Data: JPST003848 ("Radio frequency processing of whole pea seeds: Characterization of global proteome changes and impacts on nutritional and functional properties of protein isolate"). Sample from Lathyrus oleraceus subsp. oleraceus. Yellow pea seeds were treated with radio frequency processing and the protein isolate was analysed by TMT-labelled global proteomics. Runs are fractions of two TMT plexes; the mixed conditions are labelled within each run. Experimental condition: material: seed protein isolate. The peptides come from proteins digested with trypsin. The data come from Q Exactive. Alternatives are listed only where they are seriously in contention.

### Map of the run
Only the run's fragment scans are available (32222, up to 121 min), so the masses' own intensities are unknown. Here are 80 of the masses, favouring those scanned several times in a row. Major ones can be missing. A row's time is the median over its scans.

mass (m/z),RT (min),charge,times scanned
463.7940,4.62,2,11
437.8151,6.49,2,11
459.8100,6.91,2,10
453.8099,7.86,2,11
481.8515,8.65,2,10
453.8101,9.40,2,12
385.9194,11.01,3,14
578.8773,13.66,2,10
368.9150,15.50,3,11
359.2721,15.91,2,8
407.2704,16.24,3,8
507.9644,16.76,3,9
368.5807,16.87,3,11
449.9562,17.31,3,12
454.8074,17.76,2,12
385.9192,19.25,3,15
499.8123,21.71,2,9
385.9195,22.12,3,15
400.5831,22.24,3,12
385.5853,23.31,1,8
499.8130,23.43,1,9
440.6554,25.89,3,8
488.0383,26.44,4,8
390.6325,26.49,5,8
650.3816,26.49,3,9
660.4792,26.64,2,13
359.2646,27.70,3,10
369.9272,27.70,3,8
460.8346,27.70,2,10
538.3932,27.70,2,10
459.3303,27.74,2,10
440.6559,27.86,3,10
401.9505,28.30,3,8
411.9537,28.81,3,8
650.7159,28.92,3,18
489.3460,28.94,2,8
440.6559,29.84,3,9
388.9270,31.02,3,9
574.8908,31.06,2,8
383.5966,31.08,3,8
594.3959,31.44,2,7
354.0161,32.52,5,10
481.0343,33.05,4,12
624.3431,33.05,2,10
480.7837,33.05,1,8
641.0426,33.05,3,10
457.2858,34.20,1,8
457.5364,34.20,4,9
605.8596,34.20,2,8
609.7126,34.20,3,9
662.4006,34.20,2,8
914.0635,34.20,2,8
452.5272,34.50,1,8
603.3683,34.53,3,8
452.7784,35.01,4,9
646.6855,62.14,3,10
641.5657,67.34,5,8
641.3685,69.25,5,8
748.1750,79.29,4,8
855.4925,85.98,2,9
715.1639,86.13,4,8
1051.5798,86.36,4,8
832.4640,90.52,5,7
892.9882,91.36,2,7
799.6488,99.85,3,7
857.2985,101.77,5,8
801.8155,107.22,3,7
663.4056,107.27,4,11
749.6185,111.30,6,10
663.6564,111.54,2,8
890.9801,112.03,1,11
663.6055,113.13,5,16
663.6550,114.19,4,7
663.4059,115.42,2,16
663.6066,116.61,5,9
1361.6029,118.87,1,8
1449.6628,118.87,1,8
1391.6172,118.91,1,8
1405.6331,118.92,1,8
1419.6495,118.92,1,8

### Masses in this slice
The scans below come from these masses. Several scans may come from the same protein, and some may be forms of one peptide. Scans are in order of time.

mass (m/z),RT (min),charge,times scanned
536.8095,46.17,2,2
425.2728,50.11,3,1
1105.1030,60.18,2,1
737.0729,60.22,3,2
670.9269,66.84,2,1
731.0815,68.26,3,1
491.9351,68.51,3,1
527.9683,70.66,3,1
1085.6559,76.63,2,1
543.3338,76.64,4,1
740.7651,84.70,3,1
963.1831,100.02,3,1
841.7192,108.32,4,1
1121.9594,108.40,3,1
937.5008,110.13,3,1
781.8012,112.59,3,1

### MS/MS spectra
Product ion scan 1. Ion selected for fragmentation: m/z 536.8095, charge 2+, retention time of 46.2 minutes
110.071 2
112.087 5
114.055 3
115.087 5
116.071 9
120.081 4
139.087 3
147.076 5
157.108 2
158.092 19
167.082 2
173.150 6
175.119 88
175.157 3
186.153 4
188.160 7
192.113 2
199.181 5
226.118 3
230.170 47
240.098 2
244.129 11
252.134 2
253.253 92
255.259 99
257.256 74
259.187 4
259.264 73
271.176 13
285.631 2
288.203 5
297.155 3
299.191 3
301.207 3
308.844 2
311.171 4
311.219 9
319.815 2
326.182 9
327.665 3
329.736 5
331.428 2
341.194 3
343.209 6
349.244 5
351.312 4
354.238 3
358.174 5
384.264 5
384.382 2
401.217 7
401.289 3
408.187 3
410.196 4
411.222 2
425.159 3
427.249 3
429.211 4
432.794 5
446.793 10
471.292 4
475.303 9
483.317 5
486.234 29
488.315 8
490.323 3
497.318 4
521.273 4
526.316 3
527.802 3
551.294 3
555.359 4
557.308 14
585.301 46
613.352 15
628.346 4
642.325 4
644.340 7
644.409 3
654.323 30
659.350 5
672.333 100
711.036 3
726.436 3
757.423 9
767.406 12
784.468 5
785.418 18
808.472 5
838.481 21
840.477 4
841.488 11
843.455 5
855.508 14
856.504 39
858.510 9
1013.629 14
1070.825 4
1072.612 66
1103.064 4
Candidates:
1. [+229.1629]-M[+15.9949]AHSLIR: 0.35
Source protein: ATP synthase mitochondrial F1 complex assembly factor 2 (KIW84_035141, A0A9D4Y205), if the peptide is right
Fragment ions: 110.071: immonium H, 112.087: immonium R-NH3, 157.108: y1-H2O+, 158.092: y1-NH3+, 175.119: y1+, 230.170: tag ion, 271.176: y2-NH3+, 288.203: y2+, 327.665: b4-H2O++, 384.264: y3-NH3+, 401.289: y3+, 471.292: y4-NH3+, 488.315: y4+, 527.802: precursor-H2O++, 557.308: a3+, 585.301: b3+, 644.340: a4+, 654.323: b4-H2O+, 672.333: b4+, 757.423: a5+, 767.406: b5-H2O+, 785.418: b5+, 1072.612: precursor+

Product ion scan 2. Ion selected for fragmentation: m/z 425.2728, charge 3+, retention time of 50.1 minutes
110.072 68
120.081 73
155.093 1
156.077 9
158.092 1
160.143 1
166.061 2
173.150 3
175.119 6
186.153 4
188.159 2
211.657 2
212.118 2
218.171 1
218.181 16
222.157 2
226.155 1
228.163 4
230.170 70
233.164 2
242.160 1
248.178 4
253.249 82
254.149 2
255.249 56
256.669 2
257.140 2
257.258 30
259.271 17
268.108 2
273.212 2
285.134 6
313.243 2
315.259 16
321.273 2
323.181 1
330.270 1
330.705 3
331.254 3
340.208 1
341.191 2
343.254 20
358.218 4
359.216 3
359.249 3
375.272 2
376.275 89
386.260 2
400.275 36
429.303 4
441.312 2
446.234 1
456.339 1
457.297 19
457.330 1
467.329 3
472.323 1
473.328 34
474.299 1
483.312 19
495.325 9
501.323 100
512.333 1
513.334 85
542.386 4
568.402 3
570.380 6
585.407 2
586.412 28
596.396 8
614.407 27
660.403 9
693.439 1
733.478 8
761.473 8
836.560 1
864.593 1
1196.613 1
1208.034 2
Candidates:
1. [+229.1629]-LGTIFHK[+229.1629]: 0.65
2. [+229.1629]-IGTLFHK[+229.1629]: 0.35
Mass alone cannot separate the I and L versions.
Source protein: Delta-1-pyrroline-5-carboxylate synthase (KIW84_053650, A0A9D4WVI4)
Fragment ions (top candidate): 110.072: immonium H, 120.081: immonium F, 230.170: tag ion, 257.140: int(FH-CO), 285.134: int(FH), 315.259: a1+, 330.705: y3++, 343.254: b1+, 359.249: y1-NH3+, 376.275: y1+, 400.275: b2+, 473.328: a3+, 483.312: b3-H2O+, 495.325: y2-H2O+, 501.323: b3+, 513.334: y2+, 586.412: a4+, 596.396: b4-H2O+, 614.407: b4+, 660.403: y3+, 733.478: a5+, 761.473: b5+

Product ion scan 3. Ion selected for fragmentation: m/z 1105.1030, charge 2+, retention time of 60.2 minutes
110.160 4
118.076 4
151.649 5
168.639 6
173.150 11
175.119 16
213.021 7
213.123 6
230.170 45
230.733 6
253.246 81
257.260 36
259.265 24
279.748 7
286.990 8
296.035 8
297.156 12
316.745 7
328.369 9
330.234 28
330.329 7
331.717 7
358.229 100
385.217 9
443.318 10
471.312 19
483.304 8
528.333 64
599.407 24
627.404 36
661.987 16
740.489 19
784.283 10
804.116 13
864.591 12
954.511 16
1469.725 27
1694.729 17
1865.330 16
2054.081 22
Candidates:
1. [+229.1629]-QIGVIGWGSQGPAQAQNLR: 0.90
Source protein: Ketol-acid reductoisomerase, chloroplastic (PGAAIR, O82043)
Fragment ions: 175.119: y1+, 230.170: tag ion, 297.156: int(PAQ), 330.234: a1+, 358.229: b1+, 385.217: y3-NH3+, 443.318: a2+, 471.312: b2+, 528.333: b3+, 599.407: a4+, 627.404: b4+, 740.489: b5+, 954.511: y9+, 1469.725: y14+

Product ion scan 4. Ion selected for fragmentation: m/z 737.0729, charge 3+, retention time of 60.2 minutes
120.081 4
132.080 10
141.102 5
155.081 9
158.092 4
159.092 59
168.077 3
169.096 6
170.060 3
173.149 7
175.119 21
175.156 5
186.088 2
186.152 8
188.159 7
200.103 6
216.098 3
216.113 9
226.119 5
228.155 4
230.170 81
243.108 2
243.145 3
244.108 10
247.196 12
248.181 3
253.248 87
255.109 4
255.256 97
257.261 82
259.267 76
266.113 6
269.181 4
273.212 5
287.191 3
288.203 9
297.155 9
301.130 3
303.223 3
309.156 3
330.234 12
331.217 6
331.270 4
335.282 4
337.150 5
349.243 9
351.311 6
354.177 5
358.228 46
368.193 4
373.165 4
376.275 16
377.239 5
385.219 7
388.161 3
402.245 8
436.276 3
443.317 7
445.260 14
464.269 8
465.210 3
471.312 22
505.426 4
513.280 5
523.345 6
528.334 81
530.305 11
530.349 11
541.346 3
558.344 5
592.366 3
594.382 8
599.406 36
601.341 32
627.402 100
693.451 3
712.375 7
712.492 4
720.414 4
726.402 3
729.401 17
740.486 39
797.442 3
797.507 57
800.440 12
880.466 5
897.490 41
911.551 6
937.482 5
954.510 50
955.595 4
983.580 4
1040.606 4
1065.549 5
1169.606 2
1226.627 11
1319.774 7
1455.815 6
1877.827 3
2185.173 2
The same neutral mass as scan 3, at another charge and at about the same time. The peaks in common include scan 3's b1+, b2+, b3+, b4+, b5+, y1+ and y9+.
Candidates:
1. [+229.1629]-QIGVIGWGSQGPAQAQNLR: 0.99
Source protein: Ketol-acid reductoisomerase, chloroplastic (PGAAIR, O82043)
Fragment ions: 141.102: int(PA-CO), 155.081: int(GP), 158.092: y1-NH3+, 159.092: immonium W, 169.096: int(PA), 175.119: y1+, 186.088: int(QG), 200.103: int(AQ), 216.098: int(SQ), 216.113: int(GW-CO), 226.119: int(GPA), 230.170: tag ion, 243.108: int(QN), 244.108: int(GW), 288.203: y2+, 297.155: int(PAQ), 301.130: int(GWG), 330.234: a1+, 354.177: int(QGPA), 358.228: b1+, 368.193: int(PAQA), 385.219: y3-NH3+, 388.161: int(GWGS), 402.245: y3+, 443.317: a2+, 471.312: b2+, 513.280: y4-NH3+, 528.334: b3+, 530.305: y4+, 599.406: a4+, 601.341: y5+, 627.402: b4+, 712.375: y6-NH3+, 712.492: a5+, 729.401: y6+, 740.486: b5+, 797.507: b6+, 800.440: y7+, 880.466: y8-NH3+, 897.490: y8+, 937.482: y9-NH3+, 954.510: y9+, 955.595: a7+, 983.580: b7+, 1040.606: b8+, 1065.549: y10-NH3+, 1169.606: y11+, 1226.627: y12+

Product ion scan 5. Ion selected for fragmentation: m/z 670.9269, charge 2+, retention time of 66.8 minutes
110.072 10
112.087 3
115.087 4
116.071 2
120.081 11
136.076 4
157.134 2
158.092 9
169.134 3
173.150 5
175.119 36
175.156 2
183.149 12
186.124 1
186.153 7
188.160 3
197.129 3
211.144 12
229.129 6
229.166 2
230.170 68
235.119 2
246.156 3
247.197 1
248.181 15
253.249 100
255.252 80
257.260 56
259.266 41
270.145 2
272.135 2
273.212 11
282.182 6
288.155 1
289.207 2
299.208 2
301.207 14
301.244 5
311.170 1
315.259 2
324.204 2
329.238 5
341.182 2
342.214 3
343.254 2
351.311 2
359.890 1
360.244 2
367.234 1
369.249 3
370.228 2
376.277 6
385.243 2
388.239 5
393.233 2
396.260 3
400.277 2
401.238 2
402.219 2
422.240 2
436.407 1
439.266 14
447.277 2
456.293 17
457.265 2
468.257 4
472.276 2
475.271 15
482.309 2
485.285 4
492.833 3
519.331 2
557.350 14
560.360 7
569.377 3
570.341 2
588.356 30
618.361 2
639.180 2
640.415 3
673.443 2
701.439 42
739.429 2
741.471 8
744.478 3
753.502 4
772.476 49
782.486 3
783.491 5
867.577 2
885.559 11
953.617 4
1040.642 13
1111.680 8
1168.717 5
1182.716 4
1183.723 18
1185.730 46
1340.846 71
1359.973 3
Candidates:
1. [+229.1629]-ASSLLAIPLAR: 0.99
Source protein: Delta-1-pyrroline-5-carboxylate synthase (KIW84_053650, A0A9D4WVI4)
Fragment ions: 112.087: immonium R-NH3, 158.092: y1-NH3+, 175.119: y1+, 229.129: y2-NH3+, 230.170: tag ion, 246.156: y2+, 270.145: int(SSL-H2O), 273.212: a1+, 282.182: int(AIP), 288.155: int(SSL), 301.207: b1+, 342.214: y3-NH3+, 360.244: a2+, 370.228: b2-H2O+, 385.243: int(SLLA), 388.239: b2+, 401.238: int(SSLL), 439.266: y4-NH3+, 447.277: a3+, 456.293: y4+, 457.265: b3-H2O+, 475.271: b3+, 560.360: a4+, 569.377: y5+, 570.341: b4-H2O+, 588.356: b4+, 640.415: y6+, 673.443: a5+, 701.439: b5+, 744.478: a6+, 753.502: y7+, 772.476: b6+, 885.559: b7+, 953.617: y9+, 1040.642: y10+, 1340.846: precursor+

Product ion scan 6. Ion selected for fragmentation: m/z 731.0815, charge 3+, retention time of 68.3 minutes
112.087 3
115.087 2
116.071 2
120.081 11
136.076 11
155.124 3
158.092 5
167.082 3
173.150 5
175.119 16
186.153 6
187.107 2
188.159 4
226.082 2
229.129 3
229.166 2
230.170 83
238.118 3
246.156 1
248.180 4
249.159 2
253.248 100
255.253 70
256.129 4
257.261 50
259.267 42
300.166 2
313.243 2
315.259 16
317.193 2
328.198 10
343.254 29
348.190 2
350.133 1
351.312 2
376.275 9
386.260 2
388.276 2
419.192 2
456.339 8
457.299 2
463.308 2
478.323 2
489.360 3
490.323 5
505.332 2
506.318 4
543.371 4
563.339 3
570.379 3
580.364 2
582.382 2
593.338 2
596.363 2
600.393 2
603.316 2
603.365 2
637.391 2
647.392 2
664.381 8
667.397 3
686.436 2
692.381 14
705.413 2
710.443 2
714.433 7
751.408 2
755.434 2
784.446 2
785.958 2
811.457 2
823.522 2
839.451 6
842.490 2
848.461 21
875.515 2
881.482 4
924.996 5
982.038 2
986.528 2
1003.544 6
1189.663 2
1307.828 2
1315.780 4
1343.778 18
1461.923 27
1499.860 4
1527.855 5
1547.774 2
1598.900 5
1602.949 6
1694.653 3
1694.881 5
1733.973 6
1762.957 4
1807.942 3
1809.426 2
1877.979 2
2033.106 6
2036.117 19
Candidates:
1. [+229.1629]-LYGEFFK[+229.1629]PSAYLAAR: 0.99
Source protein: Peroxisomal fatty acid beta-oxidation multifunctional protein mfp2 (KIW84_014301, A0A9D5GZ09)
Fragment ions: 112.087: immonium R-NH3, 120.081: immonium F, 136.076: immonium Y, 158.092: y1-NH3+, 175.119: y1+, 229.129: y2-NH3+, 230.170: tag ion, 238.118: int(PSA-H2O), 246.156: y2+, 256.129: int(PSA), 300.166: y3-NH3+, 315.259: a1+, 317.193: y3+, 343.254: b1+, 348.190: int(AYL), 350.133: int(YGE), 419.192: int(PSAY), 478.323: a2+, 506.318: b2+, 563.339: b3+, 593.338: y5+, 603.316: int(PSAYLA), 603.365: y9++, 664.381: y6+, 692.381: b4+, 751.408: y7+, 755.434: b9-H2O++, 811.457: a5+, 839.451: b5+, 848.461: y8+, 881.482: b11++, 924.996: y14++, 986.528: b6+, 1315.780: a7+, 1343.778: b7+, 1499.860: y11+, 1527.855: b9+, 1598.900: b10+

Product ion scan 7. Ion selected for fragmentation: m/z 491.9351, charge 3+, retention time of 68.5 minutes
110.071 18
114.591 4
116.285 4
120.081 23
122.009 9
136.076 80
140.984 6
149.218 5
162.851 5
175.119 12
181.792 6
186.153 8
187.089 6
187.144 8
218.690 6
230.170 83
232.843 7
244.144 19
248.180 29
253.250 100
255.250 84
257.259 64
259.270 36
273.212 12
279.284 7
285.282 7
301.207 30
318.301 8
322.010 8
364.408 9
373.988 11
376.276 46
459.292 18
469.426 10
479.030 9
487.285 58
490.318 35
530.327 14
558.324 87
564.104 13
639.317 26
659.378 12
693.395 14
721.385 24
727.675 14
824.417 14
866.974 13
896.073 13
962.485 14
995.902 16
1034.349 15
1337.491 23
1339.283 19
Candidates:
1. [+229.1629]-AWAYLC[+45.9877]NK[+229.1629] isolated at M+1: 0.90
Source protein: Uncharacterized protein (KIW84_036123, A0A9D4Y434)
Fragment ions: 136.076: immonium Y, 230.170: tag ion, 273.212: a1+, 301.207: b1+, 376.276: y1+, 459.292: a2+, 487.285: b2+, 490.318: y2+, 530.327: a3+, 558.324: b3+, 639.317: y3+, 693.395: a4+, 721.385: b4+

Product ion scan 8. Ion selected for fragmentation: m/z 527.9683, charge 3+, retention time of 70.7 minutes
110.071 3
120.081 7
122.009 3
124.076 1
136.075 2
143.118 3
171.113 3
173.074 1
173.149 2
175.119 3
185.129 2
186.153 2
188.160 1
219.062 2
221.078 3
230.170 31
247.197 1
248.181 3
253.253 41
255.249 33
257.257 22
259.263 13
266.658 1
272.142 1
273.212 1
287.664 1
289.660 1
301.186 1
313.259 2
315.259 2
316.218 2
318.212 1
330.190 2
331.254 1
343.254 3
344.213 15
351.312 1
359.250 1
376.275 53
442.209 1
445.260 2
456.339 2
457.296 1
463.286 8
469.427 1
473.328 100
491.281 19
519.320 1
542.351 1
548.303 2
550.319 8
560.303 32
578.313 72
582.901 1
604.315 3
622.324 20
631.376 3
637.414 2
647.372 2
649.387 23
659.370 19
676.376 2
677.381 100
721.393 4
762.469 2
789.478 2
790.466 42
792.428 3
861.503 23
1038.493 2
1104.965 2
Candidates:
1. [+229.1629]-NFSVIAVC[+45.9877]PK[+229.1629]: 0.90
Source protein: Ketol-acid reductoisomerase, chloroplastic (PGAAIR, O82043)
Fragment ions: 120.081: immonium F, 143.118: int(AV-CO), 171.113: int(AV), 185.129: int(IA), 230.170: tag ion, 316.218: a1+, 344.213: b1+, 359.250: y1-NH3+, 376.275: y1+, 463.286: a2+, 473.328: y2+, 491.281: b2+, 550.319: a3+, 560.303: b3-H2O+, 578.313: b3+, 604.315: y3-H2O+, 622.324: y3+, 649.387: a4+, 659.370: b4-H2O+, 677.381: b4+, 721.393: y4+, 762.469: a5+, 790.466: b5+, 792.428: y5+, 861.503: b6+

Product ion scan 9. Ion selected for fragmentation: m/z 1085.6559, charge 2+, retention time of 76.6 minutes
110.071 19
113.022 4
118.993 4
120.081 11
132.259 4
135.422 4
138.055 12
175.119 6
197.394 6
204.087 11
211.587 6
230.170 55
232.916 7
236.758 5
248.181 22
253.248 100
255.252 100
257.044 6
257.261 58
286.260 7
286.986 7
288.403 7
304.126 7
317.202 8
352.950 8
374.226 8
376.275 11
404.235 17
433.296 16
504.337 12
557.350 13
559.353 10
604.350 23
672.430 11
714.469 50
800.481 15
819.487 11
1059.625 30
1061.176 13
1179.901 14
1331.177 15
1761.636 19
Candidates:
1. [+229.1629]-SSLSLTLQHFLPLAGK[+229.1629]: 0.99
Source protein: Uncharacterized protein (KIW84_036123, A0A9D4Y434)
Fragment ions: 110.071: immonium H, 120.081: immonium F, 230.170: tag ion, 317.202: b1+, 376.275: y1+, 404.235: b2+, 433.296: y2+, 504.337: y3+, 604.350: b4+, 714.469: y5+, 1059.625: b8+

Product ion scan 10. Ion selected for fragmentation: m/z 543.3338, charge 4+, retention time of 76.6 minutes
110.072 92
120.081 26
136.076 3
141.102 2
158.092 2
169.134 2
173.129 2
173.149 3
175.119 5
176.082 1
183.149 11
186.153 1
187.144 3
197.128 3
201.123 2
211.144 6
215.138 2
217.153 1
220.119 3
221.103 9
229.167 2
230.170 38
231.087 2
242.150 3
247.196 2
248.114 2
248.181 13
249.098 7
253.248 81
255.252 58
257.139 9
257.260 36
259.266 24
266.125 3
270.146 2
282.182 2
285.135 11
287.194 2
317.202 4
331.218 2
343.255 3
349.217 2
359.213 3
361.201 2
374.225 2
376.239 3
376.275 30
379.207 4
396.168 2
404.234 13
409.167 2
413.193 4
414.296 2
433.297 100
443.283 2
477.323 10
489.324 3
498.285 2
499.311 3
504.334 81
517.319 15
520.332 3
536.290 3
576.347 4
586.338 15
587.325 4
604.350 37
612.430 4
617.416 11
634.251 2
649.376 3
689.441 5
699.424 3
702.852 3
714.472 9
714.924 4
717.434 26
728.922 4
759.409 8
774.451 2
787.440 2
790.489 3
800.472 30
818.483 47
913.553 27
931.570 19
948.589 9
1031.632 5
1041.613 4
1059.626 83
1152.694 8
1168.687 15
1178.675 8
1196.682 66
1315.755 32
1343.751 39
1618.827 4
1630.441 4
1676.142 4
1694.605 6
Same neutral mass as scan 9, in a different charge state and at about the same time. Recurring here: that scan's b1+, b2+, b4+, b8+, y1+, y2+, y3+ and y5+.
Candidates:
1. [+229.1629]-SSLSLTLQHFLPLAGK[+229.1629]: 0.99
Source protein: Uncharacterized protein (KIW84_036123, A0A9D4Y434)
Fragment ions: 110.072: immonium H, 120.081: immonium F, 173.129: int(SL-CO), 183.149: int(LP-CO), 187.144: int(LT-CO), 197.128: int(LT-H2O), 201.123: int(SL), 211.144: int(LP), 215.138: int(LT), 217.153: y2++, 230.170: tag ion, 242.150: int(LQ), 257.139: int(HF-CO), 266.125: int(QH), 282.182: int(PLA), 285.135: int(HF), 317.202: b1+, 376.239: a2+, 376.275: y1+, 379.207: int(LQH), 404.234: b2+, 413.193: int(QHF), 433.297: y2+, 489.324: a3+, 499.311: b3-H2O+, 504.334: y3+, 517.319: b3+, 586.338: b4-H2O+, 604.350: b4+, 617.416: y4+, 689.441: a5+, 699.424: b5-H2O+, 714.472: y5+, 717.434: b5+, 728.922: b11++, 790.489: a6+, 800.472: b6-H2O+, 818.483: b6+, 913.553: b7-H2O+, 931.570: b7+, 1031.632: a8+, 1041.613: b8-H2O+, 1059.626: b8+, 1168.687: a9+, 1178.675: b9-H2O+, 1196.682: b9+, 1315.755: a10+, 1343.751: b10+

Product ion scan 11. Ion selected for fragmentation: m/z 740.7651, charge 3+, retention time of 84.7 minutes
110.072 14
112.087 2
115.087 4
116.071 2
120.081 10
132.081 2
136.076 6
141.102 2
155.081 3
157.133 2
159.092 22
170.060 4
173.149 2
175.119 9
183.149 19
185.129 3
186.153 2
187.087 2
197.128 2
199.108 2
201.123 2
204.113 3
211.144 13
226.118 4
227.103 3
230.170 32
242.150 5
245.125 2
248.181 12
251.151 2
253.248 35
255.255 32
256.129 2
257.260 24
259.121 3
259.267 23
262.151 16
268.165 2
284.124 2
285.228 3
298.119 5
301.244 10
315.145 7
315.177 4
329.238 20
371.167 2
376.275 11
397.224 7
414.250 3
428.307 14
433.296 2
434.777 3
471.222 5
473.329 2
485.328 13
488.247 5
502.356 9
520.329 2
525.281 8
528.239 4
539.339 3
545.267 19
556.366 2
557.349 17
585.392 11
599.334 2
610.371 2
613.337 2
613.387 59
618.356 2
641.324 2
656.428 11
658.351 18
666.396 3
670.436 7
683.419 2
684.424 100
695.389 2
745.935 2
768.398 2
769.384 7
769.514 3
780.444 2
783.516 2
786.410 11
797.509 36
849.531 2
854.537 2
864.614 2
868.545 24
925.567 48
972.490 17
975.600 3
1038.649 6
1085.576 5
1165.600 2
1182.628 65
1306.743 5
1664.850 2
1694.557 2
Candidates:
1. [+229.1629]-VVGQALAGIPLWQLGPESR: 0.99
Source protein: Ketose-bisphosphate aldolase class-II family protein (KIW84_010804, A0A9D4YKT7)
Fragment ions: 112.087: immonium R-NH3, 155.081: int(GP), 157.133: int(AL-CO), 159.092: immonium W, 175.119: y1+, 183.149: int(IP-CO), 185.129: int(AL), 199.108: int(PE-CO), 211.144: int(IP), 227.103: int(PE), 230.170: tag ion, 242.150: int(QL), 245.125: y2-NH3+, 262.151: y2+, 268.165: int(GIP), 284.124: int(GPE), 301.244: a1+, 315.145: int(WQ), 329.238: b1+, 397.224: int(PLW), 428.307: b2+, 471.222: y4-NH3+, 485.328: b3+, 488.247: y4+, 525.281: int(PLWQ), 528.239: y5-NH3+, 545.267: y5+, 585.392: a4+, 613.387: b4+, 641.324: y6-NH3+, 656.428: a5+, 658.351: y6+, 684.424: b5+, 695.389: int(PLWQLG), 768.398: y7-H2O+, 769.384: y7-NH3+, 769.514: a6+, 786.410: y7+, 797.509: b6+, 868.545: b7+, 925.567: b8+, 972.490: y8+, 1038.649: b9+, 1085.576: y9+, 1165.600: y10-NH3+, 1182.628: y10+

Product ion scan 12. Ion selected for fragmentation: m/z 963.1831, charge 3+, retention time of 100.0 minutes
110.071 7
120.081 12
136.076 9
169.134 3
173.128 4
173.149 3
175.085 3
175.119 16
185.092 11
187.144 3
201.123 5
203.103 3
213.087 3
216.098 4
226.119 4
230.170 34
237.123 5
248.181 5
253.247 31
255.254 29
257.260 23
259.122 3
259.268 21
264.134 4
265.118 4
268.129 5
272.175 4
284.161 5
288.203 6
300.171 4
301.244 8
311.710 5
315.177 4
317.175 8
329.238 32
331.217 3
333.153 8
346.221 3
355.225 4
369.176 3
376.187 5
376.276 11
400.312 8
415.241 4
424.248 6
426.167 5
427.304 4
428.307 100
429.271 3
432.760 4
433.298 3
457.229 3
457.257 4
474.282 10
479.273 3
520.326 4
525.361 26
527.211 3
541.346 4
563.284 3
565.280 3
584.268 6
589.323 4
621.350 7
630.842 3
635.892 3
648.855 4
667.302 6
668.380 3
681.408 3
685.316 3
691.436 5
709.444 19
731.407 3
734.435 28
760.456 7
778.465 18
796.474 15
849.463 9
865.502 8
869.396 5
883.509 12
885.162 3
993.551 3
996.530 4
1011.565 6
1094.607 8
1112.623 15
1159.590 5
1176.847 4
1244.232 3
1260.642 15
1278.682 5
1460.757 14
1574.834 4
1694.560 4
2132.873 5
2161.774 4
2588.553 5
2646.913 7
Candidates:
1. [+229.1629]-VVPPSSSQTTTISLTYFDIFWLR: 0.99
Source protein: Uncharacterized protein (KIW84_036123, A0A9D4Y434)
Fragment ions: 120.081: immonium F, 136.076: immonium Y, 173.128: int(IS-CO), 175.119: y1+, 185.092: int(PS), 201.123: int(IS), 203.103: int(TT), 216.098: int(SQ), 230.170: tag ion, 237.123: int(TY-CO), 265.118: int(TY), 272.175: int(WL-CO), 288.203: y2+, 300.171: int(WL), 301.244: a1+, 329.238: b1+, 369.176: int(PPSS), 376.187: int(FDI), 400.312: a2+, 426.167: int(YFD), 428.307: b2+, 457.257: y3-NH3+, 474.282: y3+, 525.361: b3+, 527.211: int(TYFD), 584.268: int(PPSSSQ), 621.350: y4+, 691.436: b5-H2O+, 709.444: b5+, 734.435: y5+, 778.465: b6-H2O+, 796.474: b6+, 849.463: y6+, 865.502: b7-H2O+, 883.509: b7+, 993.551: b8-H2O+, 996.530: y7+, 1011.565: b8+, 1094.607: b9-H2O+, 1112.623: b9+, 1159.590: y8+, 1260.642: y9+, 1460.757: y11+

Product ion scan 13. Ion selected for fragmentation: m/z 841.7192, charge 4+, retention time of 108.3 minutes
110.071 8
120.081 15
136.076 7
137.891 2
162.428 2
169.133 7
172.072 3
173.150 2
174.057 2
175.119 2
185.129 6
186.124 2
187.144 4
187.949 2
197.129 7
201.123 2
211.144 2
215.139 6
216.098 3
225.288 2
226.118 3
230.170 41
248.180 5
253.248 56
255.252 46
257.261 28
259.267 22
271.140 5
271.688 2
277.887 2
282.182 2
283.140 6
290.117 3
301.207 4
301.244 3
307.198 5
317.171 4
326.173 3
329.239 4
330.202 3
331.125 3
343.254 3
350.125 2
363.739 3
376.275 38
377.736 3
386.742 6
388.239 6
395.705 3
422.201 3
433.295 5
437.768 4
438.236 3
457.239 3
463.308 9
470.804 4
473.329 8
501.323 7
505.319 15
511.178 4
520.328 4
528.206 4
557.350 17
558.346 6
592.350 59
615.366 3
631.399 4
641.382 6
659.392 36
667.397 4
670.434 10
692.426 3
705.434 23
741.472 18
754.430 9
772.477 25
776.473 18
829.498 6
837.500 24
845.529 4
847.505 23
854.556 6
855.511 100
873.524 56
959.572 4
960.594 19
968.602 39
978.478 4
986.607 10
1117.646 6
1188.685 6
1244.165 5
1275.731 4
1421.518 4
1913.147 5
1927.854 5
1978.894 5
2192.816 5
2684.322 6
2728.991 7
Candidates:
1. [+229.1629]-ASLGTLTIMASGTNDALTSVGNVLAALSEK[+229.1629]: 0.99
Source protein: Ketose-bisphosphate aldolase class-II family protein (KIW84_010804, A0A9D4YKT7)
Fragment ions: 172.072: int(GN), 185.129: int(AL), 187.144: int(TL-CO), 197.129: int(TL-H2O), 201.123: int(SL), 215.139: int(TL), 216.098: int(TN), 230.170: tag ion, 271.140: int(VGN), 290.117: int(MAS), 301.207: b1+, 331.125: int(TND), 376.275: y1+, 388.239: b2+, 473.329: a3+, 501.323: b3+, 505.319: y2+, 558.346: b4+, 592.350: y3+, 631.399: a5+, 641.382: b5-H2O+, 659.392: b5+, 705.434: y4+, 772.477: b6+, 776.473: y5+, 829.498: y6-H2O+, 845.529: a7+, 847.505: y6+, 855.511: b7-H2O+, 873.524: b7+, 960.594: y7+, 968.602: b8-H2O+, 986.607: b8+, 1117.646: b9+, 1188.685: b10+

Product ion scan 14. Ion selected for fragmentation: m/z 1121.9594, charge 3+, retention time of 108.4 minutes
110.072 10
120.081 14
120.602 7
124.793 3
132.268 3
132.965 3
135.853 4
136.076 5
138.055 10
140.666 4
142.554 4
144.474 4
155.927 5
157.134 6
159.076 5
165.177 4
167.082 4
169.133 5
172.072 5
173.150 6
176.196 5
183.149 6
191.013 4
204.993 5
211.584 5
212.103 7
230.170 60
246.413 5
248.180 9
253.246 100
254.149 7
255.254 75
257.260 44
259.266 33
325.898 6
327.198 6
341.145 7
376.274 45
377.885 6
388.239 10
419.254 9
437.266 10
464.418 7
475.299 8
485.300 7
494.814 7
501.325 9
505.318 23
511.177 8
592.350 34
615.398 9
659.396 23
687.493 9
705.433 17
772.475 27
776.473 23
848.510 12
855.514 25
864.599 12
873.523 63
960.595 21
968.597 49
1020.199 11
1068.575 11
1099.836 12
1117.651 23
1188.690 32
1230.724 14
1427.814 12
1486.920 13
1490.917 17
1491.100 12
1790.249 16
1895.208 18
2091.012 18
Same neutral mass as scan 13, in a different charge state and at about the same time. Shared peaks include scan 13's b9+, b10+, y1+, y2+, y3+, y4+, y5+ and y7+.
Candidates:
1. [+229.1629]-ASLGTLTIMASGTNDALTSVGNVLAALSEK[+229.1629]: 0.90
Source protein: Ketose-bisphosphate aldolase class-II family protein (KIW84_010804, A0A9D4YKT7)
Fragment ions: 230.170: tag ion, 376.274: y1+, 388.239: b2+, 501.325: b3+, 505.318: y2+, 592.350: y3+, 659.396: b5+, 705.433: y4+, 772.475: b6+, 776.473: y5+, 855.514: b7-H2O+, 873.523: b7+, 960.595: y7+, 968.597: b8-H2O+, 1117.651: b9+, 1188.690: b10+, 1230.724: y10+

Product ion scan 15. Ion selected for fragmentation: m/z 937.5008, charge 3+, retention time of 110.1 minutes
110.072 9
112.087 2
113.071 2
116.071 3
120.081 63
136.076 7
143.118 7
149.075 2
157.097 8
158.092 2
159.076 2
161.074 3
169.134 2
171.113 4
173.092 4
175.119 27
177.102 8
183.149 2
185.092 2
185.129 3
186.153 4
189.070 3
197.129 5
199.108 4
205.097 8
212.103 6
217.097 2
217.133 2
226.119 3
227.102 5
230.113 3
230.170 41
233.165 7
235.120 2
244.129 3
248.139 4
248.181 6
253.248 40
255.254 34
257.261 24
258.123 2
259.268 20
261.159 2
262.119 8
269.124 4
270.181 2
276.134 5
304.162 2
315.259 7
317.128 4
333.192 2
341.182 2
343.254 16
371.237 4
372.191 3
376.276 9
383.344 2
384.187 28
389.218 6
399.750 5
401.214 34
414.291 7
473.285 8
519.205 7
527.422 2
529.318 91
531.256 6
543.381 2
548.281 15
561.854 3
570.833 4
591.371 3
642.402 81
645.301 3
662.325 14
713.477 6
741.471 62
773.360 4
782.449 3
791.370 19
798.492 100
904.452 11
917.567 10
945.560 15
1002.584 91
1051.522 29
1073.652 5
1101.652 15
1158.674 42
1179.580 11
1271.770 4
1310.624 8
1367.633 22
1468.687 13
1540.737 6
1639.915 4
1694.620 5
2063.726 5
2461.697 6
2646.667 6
Candidates:
1. [+229.1629]-LADLVGFGVGIATGMQFIENFPER: 0.99
Source protein: Peroxisomal fatty acid beta-oxidation multifunctional protein mfp2 (KIW84_014301, A0A9D5GZ09)
Fragment ions: 112.087: immonium R-NH3, 120.081: immonium F, 143.118: int(GI-CO), 157.097: int(VG), 158.092: y1-NH3+, 159.076: int(TG), 161.074: int(GM-CO), 171.113: int(GI), 173.092: int(AT), 175.119: y1+, 177.102: int(GF-CO), 185.129: int(IA), 189.070: int(GM), 199.108: int(PE-CO), 205.097: int(GF), 212.103: int(ATG-H2O), 227.102: int(PE), 230.113: int(ATG), 230.170: tag ion, 233.165: int(FI-CO), 248.139: int(QF-CO), 261.159: int(FI), 262.119: int(NF), 270.181: int(LVG), 276.134: int(QF), 304.162: y2+, 315.259: a1+, 317.128: int(GMQ), 343.254: b1+, 384.187: y3-NH3+, 389.218: int(QFI), 401.214: y3+, 414.291: b2+, 529.318: b3+, 531.256: y4-NH3+, 548.281: y4+, 642.402: b4+, 645.301: y5-NH3+, 662.325: y5+, 713.477: a5+, 741.471: b5+, 773.360: y6-H2O+, 791.370: y6+, 798.492: b6+, 904.452: y7+, 917.567: a7+, 945.560: b7+, 1002.584: b8+, 1051.522: y8+, 1073.652: a9+, 1101.652: b9+, 1158.674: b10+, 1179.580: y9+, 1310.624: y10+, 1367.633: y11+, 1468.687: y12+

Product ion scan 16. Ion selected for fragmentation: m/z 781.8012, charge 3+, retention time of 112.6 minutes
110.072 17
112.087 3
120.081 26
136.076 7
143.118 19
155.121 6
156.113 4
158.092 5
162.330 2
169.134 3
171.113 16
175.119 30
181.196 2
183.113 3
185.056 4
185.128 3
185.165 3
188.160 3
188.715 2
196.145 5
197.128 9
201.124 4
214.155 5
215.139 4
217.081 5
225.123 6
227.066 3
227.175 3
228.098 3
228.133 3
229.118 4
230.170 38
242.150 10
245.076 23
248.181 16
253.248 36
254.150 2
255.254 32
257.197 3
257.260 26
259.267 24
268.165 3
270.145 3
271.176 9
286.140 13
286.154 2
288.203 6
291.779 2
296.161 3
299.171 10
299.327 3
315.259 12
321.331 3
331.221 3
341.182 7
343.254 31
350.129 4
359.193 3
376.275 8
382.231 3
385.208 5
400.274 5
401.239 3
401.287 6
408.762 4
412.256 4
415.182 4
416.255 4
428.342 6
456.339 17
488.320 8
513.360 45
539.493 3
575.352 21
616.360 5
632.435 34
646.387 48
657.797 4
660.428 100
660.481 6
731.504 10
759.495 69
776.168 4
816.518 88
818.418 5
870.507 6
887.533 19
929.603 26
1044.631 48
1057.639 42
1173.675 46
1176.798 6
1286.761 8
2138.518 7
Candidates:
1. [+229.1629]-LIGFVGLDELGLQIASSLLR: 0.99
Source protein: Ketose-bisphosphate aldolase class-II family protein (KIW84_010804, A0A9D4YKT7)
Fragment ions: 112.087: immonium R-NH3, 120.081: immonium F, 143.118: int(IG-CO), 158.092: y1-NH3+, 171.113: int(IG), 175.119: y1+, 183.113: int(SL-H2O), 185.128: int(IA), 201.124: int(SL), 214.155: int(LQ-CO), 217.081: int(DE-CO), 227.066: int(DE-H2O), 227.175: int(LL), 229.118: int(LD), 230.170: tag ion, 242.150: int(LQ), 245.076: int(DE), 271.176: y2-NH3+, 286.140: int(GLD), 288.203: y2+, 299.171: int(GLQ), 315.259: a1+, 343.254: b1+, 359.193: int(IASS), 385.208: int(VGLD), 401.239: int(SSLL), 401.287: y3+, 412.256: int(LGLQ), 415.182: int(GLDE), 428.342: a2+, 456.339: b2+, 488.320: y4+, 513.360: b3+, 575.352: y5+, 632.435: a4+, 646.387: y6+, 660.428: b4+, 731.504: a5+, 759.495: b5+, 816.518: b6+, 870.507: y8-NH3+, 887.533: y8+, 929.603: b7+, 1044.631: b8+, 1057.639: y10+, 1173.675: b9+, 1286.761: b10+

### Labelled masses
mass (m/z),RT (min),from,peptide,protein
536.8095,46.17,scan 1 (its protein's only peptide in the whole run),[+229.1629]-M[+15.9949]AHSLIR (only a guess),"ATP synthase mitochondrial F1 complex assembly factor 2 (A0A9D4Y205), if the peptide is right (rests on one peptide)"
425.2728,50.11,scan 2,[+229.1629]-LGTIFHK[+229.1629] (I or L uncertain),Delta-1-pyrroline-5-carboxylate synthase (A0A9D4WVI4)
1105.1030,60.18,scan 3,[+229.1629]-QIGVIGWGSQGPAQAQNLR,PGAAIR
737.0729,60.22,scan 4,[+229.1629]-QIGVIGWGSQGPAQAQNLR,PGAAIR
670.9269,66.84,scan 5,[+229.1629]-ASSLLAIPLAR,Delta-1-pyrroline-5-carboxylate synthase (A0A9D4WVI4)
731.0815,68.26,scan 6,[+229.1629]-LYGEFFK[+229.1629]PSAYLAAR,Peroxisomal fatty acid beta-oxidation multifunctional protein mfp2 (A0A9D5GZ09)
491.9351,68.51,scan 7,[+229.1629]-AWAYLC[+45.9877]NK[+229.1629] isolated at M+1,Uncharacterized protein (A0A9D4Y434)
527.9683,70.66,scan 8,[+229.1629]-NFSVIAVC[+45.9877]PK[+229.1629],PGAAIR
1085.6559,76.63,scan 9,[+229.1629]-SSLSLTLQHFLPLAGK[+229.1629],Uncharacterized protein (A0A9D4Y434)
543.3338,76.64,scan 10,[+229.1629]-SSLSLTLQHFLPLAGK[+229.1629],Uncharacterized protein (A0A9D4Y434)
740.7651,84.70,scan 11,[+229.1629]-VVGQALAGIPLWQLGPESR,Ketose-bisphosphate aldolase class-II family protein (A0A9D4YKT7)
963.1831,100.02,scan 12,[+229.1629]-VVPPSSSQTTTISLTYFDIFWLR,Uncharacterized protein (A0A9D4Y434)
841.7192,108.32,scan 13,[+229.1629]-ASLGTLTIMASGTNDALTSVGNVLAALSEK[+229.1629],Ketose-bisphosphate aldolase class-II family protein (A0A9D4YKT7)
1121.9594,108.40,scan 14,[+229.1629]-ASLGTLTIMASGTNDALTSVGNVLAALSEK[+229.1629],Ketose-bisphosphate aldolase class-II family protein (A0A9D4YKT7)
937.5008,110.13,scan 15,[+229.1629]-LADLVGFGVGIATGMQFIENFPER,Peroxisomal fatty acid beta-oxidation multifunctional protein mfp2 (A0A9D5GZ09)
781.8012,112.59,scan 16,[+229.1629]-LIGFVGLDELGLQIASSLLR,Ketose-bisphosphate aldolase class-II family protein (A0A9D4YKT7)

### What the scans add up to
- Scans 2 and 5: 2 peptides of Delta-1-pyrroline-5-carboxylate synthase (KIW84_053650, A0A9D4WVI4). These scans cover residues 276-282 and 581-591 of its 715 residues.
- Scans 3, 4 and 8: 2 peptides of Ketol-acid reductoisomerase, chloroplastic (PGAAIR, O82043). These scans cover residues 111-129 and 227-236 of its 581 residues.
- Scans 6 and 15: 2 peptides of Peroxisomal fatty acid beta-oxidation multifunctional protein mfp2 (KIW84_014301, A0A9D5GZ09). These scans cover residues 535-558 and 690-704 of its 722 residues.
- Scans 7, 9, 10 and 12: 3 peptides of Uncharacterized protein (KIW84_036123, A0A9D4Y434). These scans cover residues 16-38, 70-85 and 184-191 of its 471 residues.
- Scans 11, 13, 14 and 16: 3 peptides of Ketose-bisphosphate aldolase class-II family protein (KIW84_010804, A0A9D4YKT7). These scans cover residues 6-25, 453-482 and 1049-1067 of its 1377 residues.